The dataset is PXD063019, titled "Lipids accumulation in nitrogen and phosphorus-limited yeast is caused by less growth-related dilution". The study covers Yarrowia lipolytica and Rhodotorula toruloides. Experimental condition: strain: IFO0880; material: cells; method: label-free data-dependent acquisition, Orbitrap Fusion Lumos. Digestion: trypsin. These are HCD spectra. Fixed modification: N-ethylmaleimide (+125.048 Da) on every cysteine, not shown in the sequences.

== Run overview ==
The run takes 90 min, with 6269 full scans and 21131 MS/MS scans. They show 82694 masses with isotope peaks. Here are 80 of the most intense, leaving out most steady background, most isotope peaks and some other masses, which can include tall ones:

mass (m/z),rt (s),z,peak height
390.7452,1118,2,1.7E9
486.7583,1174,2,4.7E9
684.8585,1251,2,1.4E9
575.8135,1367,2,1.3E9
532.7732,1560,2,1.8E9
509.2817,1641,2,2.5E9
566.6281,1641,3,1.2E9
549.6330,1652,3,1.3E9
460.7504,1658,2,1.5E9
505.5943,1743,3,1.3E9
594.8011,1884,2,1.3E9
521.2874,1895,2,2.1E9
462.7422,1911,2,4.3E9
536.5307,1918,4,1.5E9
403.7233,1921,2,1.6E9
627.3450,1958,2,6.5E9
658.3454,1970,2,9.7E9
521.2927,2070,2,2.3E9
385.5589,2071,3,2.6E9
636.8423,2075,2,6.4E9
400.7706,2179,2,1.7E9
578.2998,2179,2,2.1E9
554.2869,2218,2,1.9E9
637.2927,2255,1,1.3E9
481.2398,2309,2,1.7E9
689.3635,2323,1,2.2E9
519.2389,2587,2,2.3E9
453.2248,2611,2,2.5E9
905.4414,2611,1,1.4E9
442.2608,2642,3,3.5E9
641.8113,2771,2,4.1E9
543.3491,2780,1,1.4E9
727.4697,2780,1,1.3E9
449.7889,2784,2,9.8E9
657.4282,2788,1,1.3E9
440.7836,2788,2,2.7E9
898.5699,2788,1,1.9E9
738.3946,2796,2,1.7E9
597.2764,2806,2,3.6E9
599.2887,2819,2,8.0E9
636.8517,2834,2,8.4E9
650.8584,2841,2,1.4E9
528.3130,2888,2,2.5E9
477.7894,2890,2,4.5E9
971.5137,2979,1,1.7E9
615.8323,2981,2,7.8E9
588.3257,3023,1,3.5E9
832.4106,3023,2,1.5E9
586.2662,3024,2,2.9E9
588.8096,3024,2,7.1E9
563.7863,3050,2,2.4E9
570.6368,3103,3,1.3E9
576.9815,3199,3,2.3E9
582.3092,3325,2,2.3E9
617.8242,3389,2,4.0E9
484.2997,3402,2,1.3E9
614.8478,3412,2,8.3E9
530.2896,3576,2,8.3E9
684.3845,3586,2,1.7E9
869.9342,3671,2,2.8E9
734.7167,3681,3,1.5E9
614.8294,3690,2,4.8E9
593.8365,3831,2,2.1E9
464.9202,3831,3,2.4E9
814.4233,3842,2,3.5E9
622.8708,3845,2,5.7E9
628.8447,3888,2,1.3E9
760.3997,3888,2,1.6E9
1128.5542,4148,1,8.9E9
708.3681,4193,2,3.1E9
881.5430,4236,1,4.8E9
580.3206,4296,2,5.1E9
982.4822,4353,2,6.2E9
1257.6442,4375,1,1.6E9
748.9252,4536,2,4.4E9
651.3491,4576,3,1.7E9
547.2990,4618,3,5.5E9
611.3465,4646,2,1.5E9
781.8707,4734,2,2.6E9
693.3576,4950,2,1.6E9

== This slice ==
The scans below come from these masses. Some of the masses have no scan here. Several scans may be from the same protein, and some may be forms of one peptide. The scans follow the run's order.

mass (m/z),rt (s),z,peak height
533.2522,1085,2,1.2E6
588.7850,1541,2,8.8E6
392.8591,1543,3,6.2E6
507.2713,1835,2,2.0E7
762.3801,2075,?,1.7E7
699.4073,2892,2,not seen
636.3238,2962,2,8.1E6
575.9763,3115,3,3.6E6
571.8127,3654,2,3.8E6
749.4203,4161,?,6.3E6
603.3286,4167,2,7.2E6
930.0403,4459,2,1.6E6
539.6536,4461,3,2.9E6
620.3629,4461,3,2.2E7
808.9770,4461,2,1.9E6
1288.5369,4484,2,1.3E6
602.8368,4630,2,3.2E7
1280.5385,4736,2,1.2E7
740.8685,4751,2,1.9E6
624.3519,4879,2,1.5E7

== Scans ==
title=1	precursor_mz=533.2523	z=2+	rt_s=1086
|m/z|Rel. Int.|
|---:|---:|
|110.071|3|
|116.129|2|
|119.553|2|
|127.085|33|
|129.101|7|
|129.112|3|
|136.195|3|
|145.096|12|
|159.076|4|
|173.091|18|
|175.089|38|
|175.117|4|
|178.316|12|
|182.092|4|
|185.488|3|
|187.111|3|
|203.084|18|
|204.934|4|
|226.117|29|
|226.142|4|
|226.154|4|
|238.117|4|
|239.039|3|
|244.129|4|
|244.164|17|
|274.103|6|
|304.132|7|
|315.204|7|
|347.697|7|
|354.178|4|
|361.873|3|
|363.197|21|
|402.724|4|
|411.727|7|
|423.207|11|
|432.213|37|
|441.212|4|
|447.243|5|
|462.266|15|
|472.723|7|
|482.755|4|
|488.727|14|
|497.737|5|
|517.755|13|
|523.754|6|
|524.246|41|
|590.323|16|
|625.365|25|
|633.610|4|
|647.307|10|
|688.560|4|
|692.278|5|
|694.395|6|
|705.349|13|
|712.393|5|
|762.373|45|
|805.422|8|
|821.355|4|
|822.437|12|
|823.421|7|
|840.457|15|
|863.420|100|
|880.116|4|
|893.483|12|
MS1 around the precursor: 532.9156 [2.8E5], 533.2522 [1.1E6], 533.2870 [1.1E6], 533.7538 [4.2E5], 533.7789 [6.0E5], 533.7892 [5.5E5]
Ranking: {"AMTGDQVSTR": 0.99}
Ions assigned: y1 = 175.12, y3 = 363.20, y4 = 462.27, y5 = 590.32, y6 = 705.35, y7 = 762.37, y8 = 863.42, y8^2+ = 432.21, y9^2+ = 497.74, b2 = 203.08, b3 = 304.13, y8-H2O^2+ = 423.21, y9-H2O^2+ = 488.73, a2 = 175.09, p-H2O^2+ = 524.25, TG internal = 159.08, TGD internal = 274.10, Imm-R = 129.11

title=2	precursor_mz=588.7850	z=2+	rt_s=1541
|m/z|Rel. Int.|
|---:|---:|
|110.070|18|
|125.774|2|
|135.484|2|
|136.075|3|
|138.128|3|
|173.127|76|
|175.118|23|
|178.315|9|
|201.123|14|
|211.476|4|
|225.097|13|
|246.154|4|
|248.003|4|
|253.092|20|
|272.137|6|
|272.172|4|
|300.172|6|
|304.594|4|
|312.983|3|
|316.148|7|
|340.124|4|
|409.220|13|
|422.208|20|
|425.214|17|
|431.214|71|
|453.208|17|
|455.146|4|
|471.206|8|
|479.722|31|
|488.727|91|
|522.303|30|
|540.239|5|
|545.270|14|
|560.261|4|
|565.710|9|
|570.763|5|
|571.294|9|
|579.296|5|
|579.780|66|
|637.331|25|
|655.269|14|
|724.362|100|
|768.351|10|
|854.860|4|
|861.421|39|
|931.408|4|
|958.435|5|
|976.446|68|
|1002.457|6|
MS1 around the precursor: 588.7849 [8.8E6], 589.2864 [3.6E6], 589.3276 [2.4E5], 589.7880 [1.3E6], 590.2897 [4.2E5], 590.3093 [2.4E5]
Ranking: {"SIDHSDIYAR": 0.99}
Ions assigned: y1 = 175.12, y2 = 246.15, y3 = 409.22, y4 = 522.30, y5 = 637.33, y6 = 724.36, y7 = 861.42, y7^2+ = 431.21, y8 = 976.45, y8^2+ = 488.73, y9^2+ = 545.27, b2 = 201.12, b3 = 316.15, b4 = 453.21, b5 = 540.24, b6 = 655.27, b7 = 768.35, b8 = 931.41, b9 = 1002.46, y7-H2O^2+ = 422.21, y8-H2O = 958.44, y8-H2O^2+ = 479.72, a2 = 173.13, a4 = 425.21, p-H2O^2+ = 579.78, HS internal = 225.10, DH internal = 253.09, DHS internal = 340.12, Imm-H = 110.07, Imm-Y = 136.08

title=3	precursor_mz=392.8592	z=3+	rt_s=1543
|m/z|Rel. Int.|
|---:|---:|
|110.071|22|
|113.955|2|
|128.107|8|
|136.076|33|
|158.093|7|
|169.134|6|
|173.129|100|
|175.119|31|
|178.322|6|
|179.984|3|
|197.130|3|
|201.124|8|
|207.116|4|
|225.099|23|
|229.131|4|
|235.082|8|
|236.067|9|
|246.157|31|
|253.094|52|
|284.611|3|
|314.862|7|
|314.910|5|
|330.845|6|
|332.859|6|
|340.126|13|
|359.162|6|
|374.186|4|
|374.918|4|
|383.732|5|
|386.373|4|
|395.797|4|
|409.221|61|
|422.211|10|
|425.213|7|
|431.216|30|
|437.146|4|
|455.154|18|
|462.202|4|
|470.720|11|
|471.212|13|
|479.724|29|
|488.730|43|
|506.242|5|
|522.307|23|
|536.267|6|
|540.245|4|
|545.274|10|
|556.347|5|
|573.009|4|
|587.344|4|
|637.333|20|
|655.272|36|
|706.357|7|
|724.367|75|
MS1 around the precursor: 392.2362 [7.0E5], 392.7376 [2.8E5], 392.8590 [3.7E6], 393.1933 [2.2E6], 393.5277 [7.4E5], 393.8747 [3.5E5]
The same neutral mass as scan 2, at another charge and at about the same time. The peaks in common include that scan's y2, y3, y4, y5, y6, y7^2+, y8^2+ and y9^2+.
Ranking: {"SIDHSDIYAR": 0.99}
Ions assigned: y1 = 175.12, y2 = 246.16, y3 = 409.22, y4 = 522.31, y5 = 637.33, y6 = 724.37, y7^2+ = 431.22, y8^2+ = 488.73, y9^2+ = 545.27, b2 = 201.12, b5 = 540.25, b6 = 655.27, y1-NH3 = 158.09, y2-NH3 = 229.13, y6-H2O = 706.36, y7-H2O^2+ = 422.21, y8-H2O^2+ = 479.72, y9-H2O^2+ = 536.27, a2 = 173.13, HS internal = 225.10, DH internal = 253.09, DHS internal = 340.13, DHSD internal = 455.15, Imm-H = 110.07, Imm-Y = 136.08

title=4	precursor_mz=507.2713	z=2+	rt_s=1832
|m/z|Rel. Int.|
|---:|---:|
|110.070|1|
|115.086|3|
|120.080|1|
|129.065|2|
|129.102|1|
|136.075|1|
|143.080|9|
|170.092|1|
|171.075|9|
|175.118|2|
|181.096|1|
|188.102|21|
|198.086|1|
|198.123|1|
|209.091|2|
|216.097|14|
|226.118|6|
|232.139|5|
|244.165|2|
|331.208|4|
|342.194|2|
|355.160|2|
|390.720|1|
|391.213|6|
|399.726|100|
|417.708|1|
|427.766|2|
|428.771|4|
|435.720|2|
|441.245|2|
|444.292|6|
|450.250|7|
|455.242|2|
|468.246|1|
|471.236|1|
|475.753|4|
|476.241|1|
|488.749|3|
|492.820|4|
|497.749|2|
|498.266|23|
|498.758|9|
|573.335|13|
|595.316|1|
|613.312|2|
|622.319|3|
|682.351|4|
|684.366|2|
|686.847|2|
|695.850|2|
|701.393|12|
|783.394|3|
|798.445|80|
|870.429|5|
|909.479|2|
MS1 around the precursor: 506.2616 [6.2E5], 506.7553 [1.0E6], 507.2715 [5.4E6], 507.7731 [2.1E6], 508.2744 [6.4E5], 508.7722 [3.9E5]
Ranking: {"NTPQELVGR": 0.99}
Ions assigned: y1 = 175.12, y2 = 232.14, y3 = 331.21, y4 = 444.29, y5 = 573.34, y6 = 701.39, y7 = 798.45, y7^2+ = 399.73, y8^2+ = 450.25, b2 = 216.10, y6-NH3 = 684.37, y6-H2O^2+ = 342.19, y7-H2O^2+ = 390.72, y7-NH3^2+ = 391.21, y8-H2O^2+ = 441.25, b2-H2O = 198.09, a2 = 188.10, p-H2O^2+ = 498.27, p-NH3^2+ = 498.76, PQ-CO internal = 198.12, PQ internal = 226.12, PQE internal = 355.16, PQEL internal = 468.25

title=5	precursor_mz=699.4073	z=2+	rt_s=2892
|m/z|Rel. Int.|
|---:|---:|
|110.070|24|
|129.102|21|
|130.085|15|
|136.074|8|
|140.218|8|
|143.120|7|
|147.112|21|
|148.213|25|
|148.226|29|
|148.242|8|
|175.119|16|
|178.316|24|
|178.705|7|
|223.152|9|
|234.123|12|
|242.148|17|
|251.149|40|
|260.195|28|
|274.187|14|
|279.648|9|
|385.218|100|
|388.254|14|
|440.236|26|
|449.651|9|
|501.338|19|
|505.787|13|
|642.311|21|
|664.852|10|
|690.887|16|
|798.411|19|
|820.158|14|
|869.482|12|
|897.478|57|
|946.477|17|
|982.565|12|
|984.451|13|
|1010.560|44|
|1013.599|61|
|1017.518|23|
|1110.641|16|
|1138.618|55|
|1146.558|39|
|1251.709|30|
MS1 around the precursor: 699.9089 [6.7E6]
Ranking: {"RIDPQSTVIQLK": 0.95}
Ions assigned: y1 = 147.11, y2 = 260.20, y3 = 388.25, y4 = 501.34, y9 = 1013.60, b3 = 385.22, b7 = 798.41, b8 = 897.48, b9 = 1010.56, b9^2+ = 505.79, b10 = 1138.62, b11 = 1251.71, y1-H2O = 129.10, y1-NH3 = 130.09, b8-H2O^2+ = 440.24, a8 = 869.48, a9 = 982.57, p-NH3^2+ = 690.89, IQ internal = 242.15

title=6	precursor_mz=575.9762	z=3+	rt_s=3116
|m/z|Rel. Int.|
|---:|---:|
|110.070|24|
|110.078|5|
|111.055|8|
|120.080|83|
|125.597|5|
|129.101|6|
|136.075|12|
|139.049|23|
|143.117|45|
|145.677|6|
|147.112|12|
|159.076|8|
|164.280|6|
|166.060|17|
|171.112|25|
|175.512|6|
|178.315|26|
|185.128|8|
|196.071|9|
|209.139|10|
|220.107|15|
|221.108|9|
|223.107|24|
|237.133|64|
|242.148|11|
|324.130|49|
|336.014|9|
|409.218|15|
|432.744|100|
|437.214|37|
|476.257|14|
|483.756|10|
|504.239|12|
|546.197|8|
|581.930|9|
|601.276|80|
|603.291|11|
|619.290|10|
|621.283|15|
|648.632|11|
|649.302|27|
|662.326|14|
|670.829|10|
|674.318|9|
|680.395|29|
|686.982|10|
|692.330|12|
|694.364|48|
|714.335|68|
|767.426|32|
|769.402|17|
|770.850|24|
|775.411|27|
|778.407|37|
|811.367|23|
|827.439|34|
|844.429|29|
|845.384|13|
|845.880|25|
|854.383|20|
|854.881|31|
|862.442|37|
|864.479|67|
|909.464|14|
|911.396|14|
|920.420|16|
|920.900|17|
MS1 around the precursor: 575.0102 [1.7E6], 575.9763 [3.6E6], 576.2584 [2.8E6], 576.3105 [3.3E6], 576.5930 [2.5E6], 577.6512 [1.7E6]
Ranking: {"AVAPHGELSPSFSTVVK": 0.99}
Ions assigned: y1 = 147.11, y6 = 680.40, y7 = 767.43, y8 = 864.48, y8^2+ = 432.74, y13^2+ = 694.36, y15^2+ = 778.41, b2 = 171.11, b3 = 242.15, b5 = 476.26, b7 = 662.33, b8 = 775.41, b9 = 862.44, y1-H2O = 129.10, y15-H2O^2+ = 769.40, b9-H2O = 844.43, a2 = 143.12, HGE internal = 324.13, HGEL internal = 437.21, Imm-H = 110.07, Imm-F = 120.08

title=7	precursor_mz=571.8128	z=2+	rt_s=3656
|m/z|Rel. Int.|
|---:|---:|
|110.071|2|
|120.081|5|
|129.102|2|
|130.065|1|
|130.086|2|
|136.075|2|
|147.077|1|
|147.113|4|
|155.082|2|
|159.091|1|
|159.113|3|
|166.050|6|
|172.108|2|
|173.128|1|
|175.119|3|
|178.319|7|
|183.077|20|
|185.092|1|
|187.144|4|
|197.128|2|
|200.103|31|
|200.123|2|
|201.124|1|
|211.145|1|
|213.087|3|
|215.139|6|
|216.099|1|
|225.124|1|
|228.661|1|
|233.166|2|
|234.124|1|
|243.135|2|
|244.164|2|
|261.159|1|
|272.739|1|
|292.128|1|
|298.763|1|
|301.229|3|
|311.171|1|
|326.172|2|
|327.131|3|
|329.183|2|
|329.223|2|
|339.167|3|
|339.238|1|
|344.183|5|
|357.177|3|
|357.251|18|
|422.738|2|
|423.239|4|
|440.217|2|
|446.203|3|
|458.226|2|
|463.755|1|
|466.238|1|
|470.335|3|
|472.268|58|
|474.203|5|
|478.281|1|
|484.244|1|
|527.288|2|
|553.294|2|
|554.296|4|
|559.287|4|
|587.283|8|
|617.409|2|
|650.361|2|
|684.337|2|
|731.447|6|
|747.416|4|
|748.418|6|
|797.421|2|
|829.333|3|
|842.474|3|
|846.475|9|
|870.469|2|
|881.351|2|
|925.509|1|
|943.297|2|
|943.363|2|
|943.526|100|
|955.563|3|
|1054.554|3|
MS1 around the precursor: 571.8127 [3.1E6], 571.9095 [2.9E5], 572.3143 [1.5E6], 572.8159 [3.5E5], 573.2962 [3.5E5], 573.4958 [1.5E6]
Ranking: {"AQPDNFLPLK": 0.99}
Ions assigned: y1 = 147.11, y3 = 357.25, y4 = 470.34, y5 = 617.41, y6 = 731.45, y7 = 846.48, y8 = 943.53, y8^2+ = 472.27, b2 = 200.10, y1-H2O = 129.10, y1-NH3 = 130.09, y3-H2O = 339.24, y8-H2O = 925.51, y8-NH3^2+ = 463.76, y9-NH3 = 1054.55, y9-H2O^2+ = 527.29, b2-NH3 = 183.08, a2 = 172.11, PD-CO internal = 185.09, LP internal = 211.15, PD internal = 213.09, FL-CO internal = 233.17, FL internal = 261.16, PDN internal = 327.13, PDNF internal = 474.20, PDNFL internal = 587.28, PDNFLP internal = 684.34, Imm-F = 120.08

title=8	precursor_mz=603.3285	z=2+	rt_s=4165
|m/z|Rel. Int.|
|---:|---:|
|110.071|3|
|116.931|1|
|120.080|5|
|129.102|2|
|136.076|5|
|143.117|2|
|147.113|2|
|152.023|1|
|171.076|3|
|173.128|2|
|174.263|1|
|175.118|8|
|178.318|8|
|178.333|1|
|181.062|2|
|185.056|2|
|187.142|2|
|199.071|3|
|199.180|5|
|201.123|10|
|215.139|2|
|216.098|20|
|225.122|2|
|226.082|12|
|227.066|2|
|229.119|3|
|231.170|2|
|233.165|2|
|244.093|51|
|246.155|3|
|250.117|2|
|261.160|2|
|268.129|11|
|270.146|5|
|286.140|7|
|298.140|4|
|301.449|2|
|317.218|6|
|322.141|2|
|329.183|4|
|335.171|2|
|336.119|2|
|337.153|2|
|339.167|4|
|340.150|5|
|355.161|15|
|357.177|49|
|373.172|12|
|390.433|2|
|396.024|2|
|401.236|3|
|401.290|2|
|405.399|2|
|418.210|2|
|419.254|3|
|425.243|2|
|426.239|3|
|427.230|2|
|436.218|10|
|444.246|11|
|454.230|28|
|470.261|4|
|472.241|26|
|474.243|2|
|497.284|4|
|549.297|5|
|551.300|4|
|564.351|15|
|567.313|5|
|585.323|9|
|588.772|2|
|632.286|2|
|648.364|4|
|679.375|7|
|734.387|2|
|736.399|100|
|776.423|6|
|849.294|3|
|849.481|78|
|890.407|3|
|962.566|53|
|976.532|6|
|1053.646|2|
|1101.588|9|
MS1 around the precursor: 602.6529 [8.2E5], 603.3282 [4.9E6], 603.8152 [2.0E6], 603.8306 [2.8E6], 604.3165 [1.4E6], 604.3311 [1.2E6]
Ranking: {"NELIGDYILR": 0.99}
Ions assigned: y1 = 175.12, y3 = 401.29, y4 = 564.35, y5 = 679.38, y6 = 736.40, y7 = 849.48, y7^2+ = 425.24, y8 = 962.57, b2 = 244.09, b3 = 357.18, b4 = 470.26, b2-H2O = 226.08, b2-NH3 = 227.07, b3-H2O = 339.17, b3-NH3 = 340.15, a2 = 216.10, a3 = 329.18, IGD internal = 286.14, GDY internal = 336.12, Imm-Y = 136.08

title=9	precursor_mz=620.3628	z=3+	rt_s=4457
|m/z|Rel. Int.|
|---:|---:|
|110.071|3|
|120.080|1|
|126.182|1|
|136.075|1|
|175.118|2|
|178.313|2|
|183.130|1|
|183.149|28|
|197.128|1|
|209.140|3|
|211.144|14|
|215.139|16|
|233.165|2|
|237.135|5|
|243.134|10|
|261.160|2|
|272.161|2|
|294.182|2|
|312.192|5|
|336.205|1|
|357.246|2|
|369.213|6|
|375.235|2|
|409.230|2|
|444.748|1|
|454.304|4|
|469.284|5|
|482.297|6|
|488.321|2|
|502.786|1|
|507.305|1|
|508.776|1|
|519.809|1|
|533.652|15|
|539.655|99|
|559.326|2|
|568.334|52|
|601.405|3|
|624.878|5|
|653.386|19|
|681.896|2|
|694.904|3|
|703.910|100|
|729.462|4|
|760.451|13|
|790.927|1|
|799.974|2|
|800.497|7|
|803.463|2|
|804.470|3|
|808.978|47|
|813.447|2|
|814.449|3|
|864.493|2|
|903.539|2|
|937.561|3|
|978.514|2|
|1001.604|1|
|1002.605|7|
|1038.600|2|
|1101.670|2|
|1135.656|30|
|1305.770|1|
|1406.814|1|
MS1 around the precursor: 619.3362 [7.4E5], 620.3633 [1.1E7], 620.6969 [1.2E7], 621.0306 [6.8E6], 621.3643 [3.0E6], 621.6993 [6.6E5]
Ranking: {"LEPITGIPTHAQLLSLR": 0.99}
Ions assigned: y1 = 175.12, y3 = 375.24, y4 = 488.32, y5 = 601.41, y6 = 729.46, y7 = 800.50, y8 = 937.56, y8^2+ = 469.28, y9 = 1038.60, y9^2+ = 519.81, y10 = 1135.66, y10^2+ = 568.33, y11^2+ = 624.88, y12 = 1305.77, y12^2+ = 653.39, y13 = 1406.81, y13^2+ = 703.91, y14^2+ = 760.45, y14^3+ = 507.31, y15^2+ = 808.98, y15^3+ = 539.66, b2 = 243.13, y10-H2O^2+ = 559.33, y13-H2O^2+ = 694.90, y15-H2O^2+ = 799.97, y16-H2O^2+ = 864.49, b8-H2O = 803.46, a2 = 215.14, a3 = 312.19, PI-CO internal = 183.15, PI internal = 211.14, ITG internal = 272.16, PITG internal = 369.21, PITGI internal = 482.30, Imm-H = 110.07

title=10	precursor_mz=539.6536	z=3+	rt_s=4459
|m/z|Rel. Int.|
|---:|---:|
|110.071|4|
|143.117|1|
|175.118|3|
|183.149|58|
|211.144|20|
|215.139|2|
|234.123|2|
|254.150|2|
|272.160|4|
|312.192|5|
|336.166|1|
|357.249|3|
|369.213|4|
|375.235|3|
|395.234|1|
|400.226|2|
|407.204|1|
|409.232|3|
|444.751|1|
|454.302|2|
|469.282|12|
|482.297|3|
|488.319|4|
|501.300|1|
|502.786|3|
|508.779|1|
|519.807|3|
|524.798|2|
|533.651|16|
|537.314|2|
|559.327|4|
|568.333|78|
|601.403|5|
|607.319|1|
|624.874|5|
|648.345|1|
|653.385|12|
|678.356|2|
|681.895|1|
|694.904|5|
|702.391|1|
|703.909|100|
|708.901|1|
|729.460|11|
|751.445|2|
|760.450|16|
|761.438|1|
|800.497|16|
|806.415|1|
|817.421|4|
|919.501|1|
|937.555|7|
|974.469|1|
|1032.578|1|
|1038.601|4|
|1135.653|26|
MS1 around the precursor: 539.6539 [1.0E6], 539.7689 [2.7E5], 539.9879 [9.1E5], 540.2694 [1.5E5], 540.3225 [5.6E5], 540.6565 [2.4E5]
Compared with scan 9, the neutral mass is about 242.13 Da lighter. The two peak together, so the shorter may have broken off the longer in the ion source. Shared peaks include scan 9's y9, y9^2+, y10, y10^2+, y11^2+, y12^2+, y13^2+ and y14^2+.
Ranking: {"PITGIPTHAQLLSLR": 0.99}
Ions assigned: y1 = 175.12, y3 = 375.24, y4 = 488.32, y5 = 601.40, y6 = 729.46, y7 = 800.50, y8 = 937.56, y8^2+ = 469.28, y9 = 1038.60, y9^2+ = 519.81, y10 = 1135.65, y10^2+ = 568.33, y11^2+ = 624.87, y12^2+ = 653.39, y13^2+ = 703.91, y14^2+ = 760.45, b2 = 211.14, b3 = 312.19, b4 = 369.21, b5 = 482.30, b8^2+ = 409.23, b9^2+ = 444.75, b10^2+ = 508.78, y10-H2O^2+ = 559.33, y13-H2O^2+ = 694.90, y14-H2O^2+ = 751.45, b8-H2O^2+ = 400.23, a2 = 183.15, a5 = 454.30, p-H2O^3+ = 533.65, IT internal = 215.14, ITG-H2O internal = 254.15, ITG internal = 272.16, PTH internal = 336.17, PTHA internal = 407.20, PTHAQL internal = 648.35, Imm-H = 110.07

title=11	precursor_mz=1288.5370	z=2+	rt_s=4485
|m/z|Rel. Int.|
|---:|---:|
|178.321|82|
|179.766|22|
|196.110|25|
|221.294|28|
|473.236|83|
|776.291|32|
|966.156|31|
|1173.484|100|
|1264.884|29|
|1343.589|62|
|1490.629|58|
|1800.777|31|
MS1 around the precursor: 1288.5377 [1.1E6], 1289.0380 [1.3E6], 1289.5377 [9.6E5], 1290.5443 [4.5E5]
Ranking: {"AM(ox)ADDQQYFFAVCAEGSQPDNK": 0.60, "anything else": 0.40}
Ions assigned: y4 = 473.24, y10 = 1173.48, y12 = 1343.59, y15 = 1800.78, b7 = 776.29

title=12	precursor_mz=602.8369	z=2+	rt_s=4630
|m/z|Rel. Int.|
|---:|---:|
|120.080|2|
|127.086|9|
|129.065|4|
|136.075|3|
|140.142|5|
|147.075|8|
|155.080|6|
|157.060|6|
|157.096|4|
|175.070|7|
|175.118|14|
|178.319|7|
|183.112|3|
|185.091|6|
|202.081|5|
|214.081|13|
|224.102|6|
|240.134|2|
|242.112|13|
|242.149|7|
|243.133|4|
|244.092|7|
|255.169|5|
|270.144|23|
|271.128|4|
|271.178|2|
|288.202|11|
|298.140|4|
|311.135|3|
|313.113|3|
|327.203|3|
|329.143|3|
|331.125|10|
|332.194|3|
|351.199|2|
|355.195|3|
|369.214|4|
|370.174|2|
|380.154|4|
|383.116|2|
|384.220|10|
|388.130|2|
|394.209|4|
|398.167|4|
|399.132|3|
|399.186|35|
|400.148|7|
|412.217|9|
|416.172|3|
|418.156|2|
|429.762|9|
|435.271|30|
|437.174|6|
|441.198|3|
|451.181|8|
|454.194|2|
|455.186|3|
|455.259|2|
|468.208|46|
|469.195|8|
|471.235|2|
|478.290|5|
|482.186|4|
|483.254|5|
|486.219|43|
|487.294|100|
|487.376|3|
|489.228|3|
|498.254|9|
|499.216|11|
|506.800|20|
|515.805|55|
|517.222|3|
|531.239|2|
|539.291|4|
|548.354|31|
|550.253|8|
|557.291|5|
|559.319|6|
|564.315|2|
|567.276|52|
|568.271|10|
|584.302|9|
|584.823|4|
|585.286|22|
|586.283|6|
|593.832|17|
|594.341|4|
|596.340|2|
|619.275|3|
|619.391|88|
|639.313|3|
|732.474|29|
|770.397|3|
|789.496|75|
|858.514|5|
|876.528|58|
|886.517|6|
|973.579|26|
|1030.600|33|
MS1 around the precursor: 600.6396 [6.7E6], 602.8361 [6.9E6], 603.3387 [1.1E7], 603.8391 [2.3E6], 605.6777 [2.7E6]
Ranking: {"SSGPSGLALFLR": 0.99}
Ions assigned: y1 = 175.12, y2 = 288.20, y3 = 435.27, y4 = 548.35, y5 = 619.39, y6 = 732.47, y7 = 789.50, y8 = 876.53, y9 = 973.58, y9^2+ = 487.29, y10 = 1030.60, y10^2+ = 515.81, y11^2+ = 559.32, b2 = 175.07, b4 = 329.14, b5 = 416.17, b7 = 586.28, b9 = 770.40, y2-NH3 = 271.18, y8-H2O = 858.51, y8-H2O^2+ = 429.76, y9-H2O^2+ = 478.29, y10-H2O^2+ = 506.80, b2-H2O = 157.06, b3-H2O = 214.08, b4-H2O = 311.14, b5-H2O = 398.17, b6-H2O = 455.19, b7-H2O = 568.27, b8-H2O = 639.31, a2 = 147.08, p-H2O^2+ = 593.83, GP-CO internal = 127.09, GP internal = 155.08, PS-CO internal = 157.10, PS internal = 185.09, SGP-H2O internal = 224.10, SGP internal = 242.11, GLA internal = 242.15, ALF internal = 332.19, PSGL internal = 355.20, Imm-F = 120.08

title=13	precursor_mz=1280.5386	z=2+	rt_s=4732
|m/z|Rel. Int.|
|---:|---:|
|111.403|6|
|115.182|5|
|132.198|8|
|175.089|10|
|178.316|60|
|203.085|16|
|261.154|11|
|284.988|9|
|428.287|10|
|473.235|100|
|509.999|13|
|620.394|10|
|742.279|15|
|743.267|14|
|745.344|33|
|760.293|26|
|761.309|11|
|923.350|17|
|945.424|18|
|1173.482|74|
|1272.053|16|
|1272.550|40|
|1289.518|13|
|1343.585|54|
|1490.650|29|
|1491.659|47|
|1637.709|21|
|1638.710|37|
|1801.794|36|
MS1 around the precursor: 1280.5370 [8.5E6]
Ranking: {"AMADDQQYFFAVCAEGSQPDNK": 0.99}
Ions assigned: y2 = 261.15, y4 = 473.24, y7 = 745.34, y9 = 945.42, y10 = 1173.48, y11 = 1272.55, y12 = 1343.59, y13 = 1490.65, y14 = 1637.71, b2 = 203.09, b7 = 760.29, b8 = 923.35, b7-H2O = 742.28, b7-NH3 = 743.27, a2 = 175.09, y13 M+1 = 1491.66, y14 M+1 = 1638.71

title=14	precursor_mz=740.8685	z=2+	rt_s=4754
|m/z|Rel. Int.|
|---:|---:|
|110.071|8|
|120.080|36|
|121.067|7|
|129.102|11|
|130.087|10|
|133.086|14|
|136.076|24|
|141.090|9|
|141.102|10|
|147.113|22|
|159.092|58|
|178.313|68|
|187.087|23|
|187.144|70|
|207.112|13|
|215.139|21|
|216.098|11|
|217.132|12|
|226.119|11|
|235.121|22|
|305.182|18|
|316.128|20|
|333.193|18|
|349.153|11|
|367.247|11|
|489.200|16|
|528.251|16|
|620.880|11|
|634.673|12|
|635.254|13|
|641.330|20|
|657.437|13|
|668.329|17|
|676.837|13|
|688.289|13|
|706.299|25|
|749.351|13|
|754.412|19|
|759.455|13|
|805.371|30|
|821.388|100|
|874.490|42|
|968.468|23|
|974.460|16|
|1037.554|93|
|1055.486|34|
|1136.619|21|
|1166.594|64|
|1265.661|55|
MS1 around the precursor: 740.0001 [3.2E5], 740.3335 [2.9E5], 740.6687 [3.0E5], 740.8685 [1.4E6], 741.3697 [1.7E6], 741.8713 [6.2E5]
Ranking: {"GAWEYDLDLIASK": 0.99}
Ions assigned: y1 = 147.11, y3 = 305.18, y7 = 759.46, y8 = 874.49, y9 = 1037.55, y10 = 1166.59, y11^2+ = 676.84, y1-H2O = 129.10, y1-NH3 = 130.09, y11-NH3^2+ = 668.33, Imm-Y = 136.08, Imm-W = 159.09

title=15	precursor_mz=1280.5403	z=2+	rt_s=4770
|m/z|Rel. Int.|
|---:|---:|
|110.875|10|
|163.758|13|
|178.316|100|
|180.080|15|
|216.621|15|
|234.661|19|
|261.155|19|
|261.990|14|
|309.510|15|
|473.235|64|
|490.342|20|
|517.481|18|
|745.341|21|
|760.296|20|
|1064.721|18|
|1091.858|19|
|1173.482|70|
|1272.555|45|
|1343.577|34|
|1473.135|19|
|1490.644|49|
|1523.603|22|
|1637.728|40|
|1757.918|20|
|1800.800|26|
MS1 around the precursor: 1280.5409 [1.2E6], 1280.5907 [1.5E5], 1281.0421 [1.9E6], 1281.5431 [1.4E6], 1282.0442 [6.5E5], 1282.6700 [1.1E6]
The same precursor as scan 13. Shared peaks include that scan's y2, y4, y7, y10, y11, y12, y13 and y14.
Ranking: {"AMADDQQYFFAVCAEGSQPDNK": 0.90}
Ions assigned: y2 = 261.16, y4 = 473.24, y7 = 745.34, y10 = 1173.48, y11 = 1272.56, y12 = 1343.58, y13 = 1490.64, y14 = 1637.73, y15 = 1800.80, b7 = 760.30

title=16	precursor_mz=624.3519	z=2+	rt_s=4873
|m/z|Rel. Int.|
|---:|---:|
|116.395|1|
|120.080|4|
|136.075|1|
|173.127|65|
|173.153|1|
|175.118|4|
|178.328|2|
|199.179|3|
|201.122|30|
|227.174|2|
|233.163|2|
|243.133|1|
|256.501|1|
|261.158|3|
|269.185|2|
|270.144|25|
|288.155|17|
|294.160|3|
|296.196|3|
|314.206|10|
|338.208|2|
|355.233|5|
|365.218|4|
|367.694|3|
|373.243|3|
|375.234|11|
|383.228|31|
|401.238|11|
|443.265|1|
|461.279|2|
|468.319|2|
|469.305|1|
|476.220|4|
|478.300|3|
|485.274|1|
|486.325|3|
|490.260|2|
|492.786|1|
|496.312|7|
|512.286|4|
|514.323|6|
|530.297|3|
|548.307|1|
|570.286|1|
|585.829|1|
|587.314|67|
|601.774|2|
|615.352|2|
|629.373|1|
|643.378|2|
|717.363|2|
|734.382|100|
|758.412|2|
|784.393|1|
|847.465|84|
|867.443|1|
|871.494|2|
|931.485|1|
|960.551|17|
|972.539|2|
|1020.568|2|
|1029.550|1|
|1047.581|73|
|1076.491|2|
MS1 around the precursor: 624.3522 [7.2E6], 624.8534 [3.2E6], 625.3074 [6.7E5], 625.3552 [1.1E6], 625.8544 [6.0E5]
Ranking: {"SISILFPDSLR": 0.99}
Ions assigned: y1 = 175.12, y3 = 375.23, y4 = 490.26, y5 = 587.31, y5^2+ = 294.16, y6 = 734.38, y6^2+ = 367.69, y7 = 847.47, y8 = 960.55, y9 = 1047.58, b2 = 201.12, b3 = 288.16, b4 = 401.24, b5 = 514.32, y5-NH3 = 570.29, b3-H2O = 270.14, b4-H2O = 383.23, b5-H2O = 496.31, b6-H2O = 643.38, a2 = 173.13, a4 = 373.24, a5 = 486.33, p-H2O^2+ = 615.35, IL-CO internal = 199.18, IL internal = 227.17, LF-CO internal = 233.16, LF internal = 261.16, ISI-H2O internal = 296.20, ISI internal = 314.21, Imm-F = 120.08

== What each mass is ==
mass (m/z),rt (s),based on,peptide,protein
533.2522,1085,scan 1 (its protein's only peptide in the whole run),AMTGDQVSTR,BY PROTMAP: gi|472583875|gb|EMS21491.1| ARID/BRIGHT DNA-binding domain containing protein [Rhodosporidium toruloides NP11] gi|647403639|emb|CDR49728.1| RHTO0S31e00254g1_1 [Rhodosporidium toruloides] (A0A0K3CRP0) (rests on one peptide)
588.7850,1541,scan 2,SIDHSDIYAR,histidine kinase (A0A0K3CGS6)
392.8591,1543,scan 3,SIDHSDIYAR,histidine kinase (A0A0K3CGS6)
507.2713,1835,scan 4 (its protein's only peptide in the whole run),NTPQELVGR,RHTO0S22e02322g1_1 (A0A061BI49) (rests on one peptide)
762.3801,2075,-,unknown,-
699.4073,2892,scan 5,RIDPQSTVIQLK,Tubulin-folding cofactor B (A0A0K3CNL0)
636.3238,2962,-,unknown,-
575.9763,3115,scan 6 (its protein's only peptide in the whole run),AVAPHGELSPSFSTVVK,BY PROTMAP: gi|472584099|gb|EMS21705.1| WD repeat protein [Rhodosporidium toruloides NP11] gi|647394577|emb|CDR35808.1| RHTO0S01e07558g1_1 [Rhodosporidium toruloides] (A0A0K3CLM0) (rests on one peptide)
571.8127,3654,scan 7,AQPDNFLPLK,histidine kinase (A0A0K3CGS6)
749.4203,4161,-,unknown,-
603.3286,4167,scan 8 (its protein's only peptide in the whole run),NELIGDYILR,TEA/ATTS domain family-domain containing protein (A0A2T0A7D1) (rests on one peptide)
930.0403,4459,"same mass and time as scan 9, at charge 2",LEPITGIPTHAQLLSLR,Tubulin-folding cofactor B (A0A0K3CNL0)
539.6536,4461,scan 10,PITGIPTHAQLLSLR,Tubulin-folding cofactor B (A0A0K3CNL0)
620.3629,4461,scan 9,LEPITGIPTHAQLLSLR,Tubulin-folding cofactor B (A0A0K3CNL0)
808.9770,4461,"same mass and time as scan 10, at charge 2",PITGIPTHAQLLSLR,Tubulin-folding cofactor B (A0A0K3CNL0)
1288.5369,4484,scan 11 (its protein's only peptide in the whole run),AM(ox)ADDQQYFFAVCAEGSQPDNK (uncertain),"DUF967 domain protein (A0A0K3CHE8), if the peptide is right (rests on one peptide)"
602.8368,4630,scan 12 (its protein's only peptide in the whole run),SSGPSGLALFLR,BY PROTMAP: gi|472582340|gb|EMS20032.1| GDP-fucose protein O-fucosyltransferase [Rhodosporidium toruloides NP11] gi|647400245|emb|CDR45531.1| RHTO0S11e01640g1_1 [Rhodosporidium toruloides] (A0A0K3CEX2) (rests on one peptide)
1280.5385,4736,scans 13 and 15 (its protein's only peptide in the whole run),AMADDQQYFFAVCAEGSQPDNK,DUF967 domain protein (A0A0K3CHE8) (rests on one peptide)
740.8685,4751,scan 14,GAWEYDLDLIASK,histidine kinase (A0A0K3CGS6)
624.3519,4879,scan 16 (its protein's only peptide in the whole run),SISILFPDSLR,Nonribosomal peptide synthetase 4 (A0A0K3CCY9) (rests on one peptide)

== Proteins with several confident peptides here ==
- Scans 2, 3, 7 and 14: 3 peptides of histidine kinase (FGENESH: predicted gene_7.419, A0A0K3CGS6). These scans cover residues 887-899, 1545-1554 and 1738-1747 of its 2650 residues.
- Scans 5, 9 and 10: 3 peptides of Tubulin-folding cofactor B (FGENESH: predicted gene_16.106, A0A0K3CNL0). These scans cover residues 16-27 and 30-46 of its 252 residues.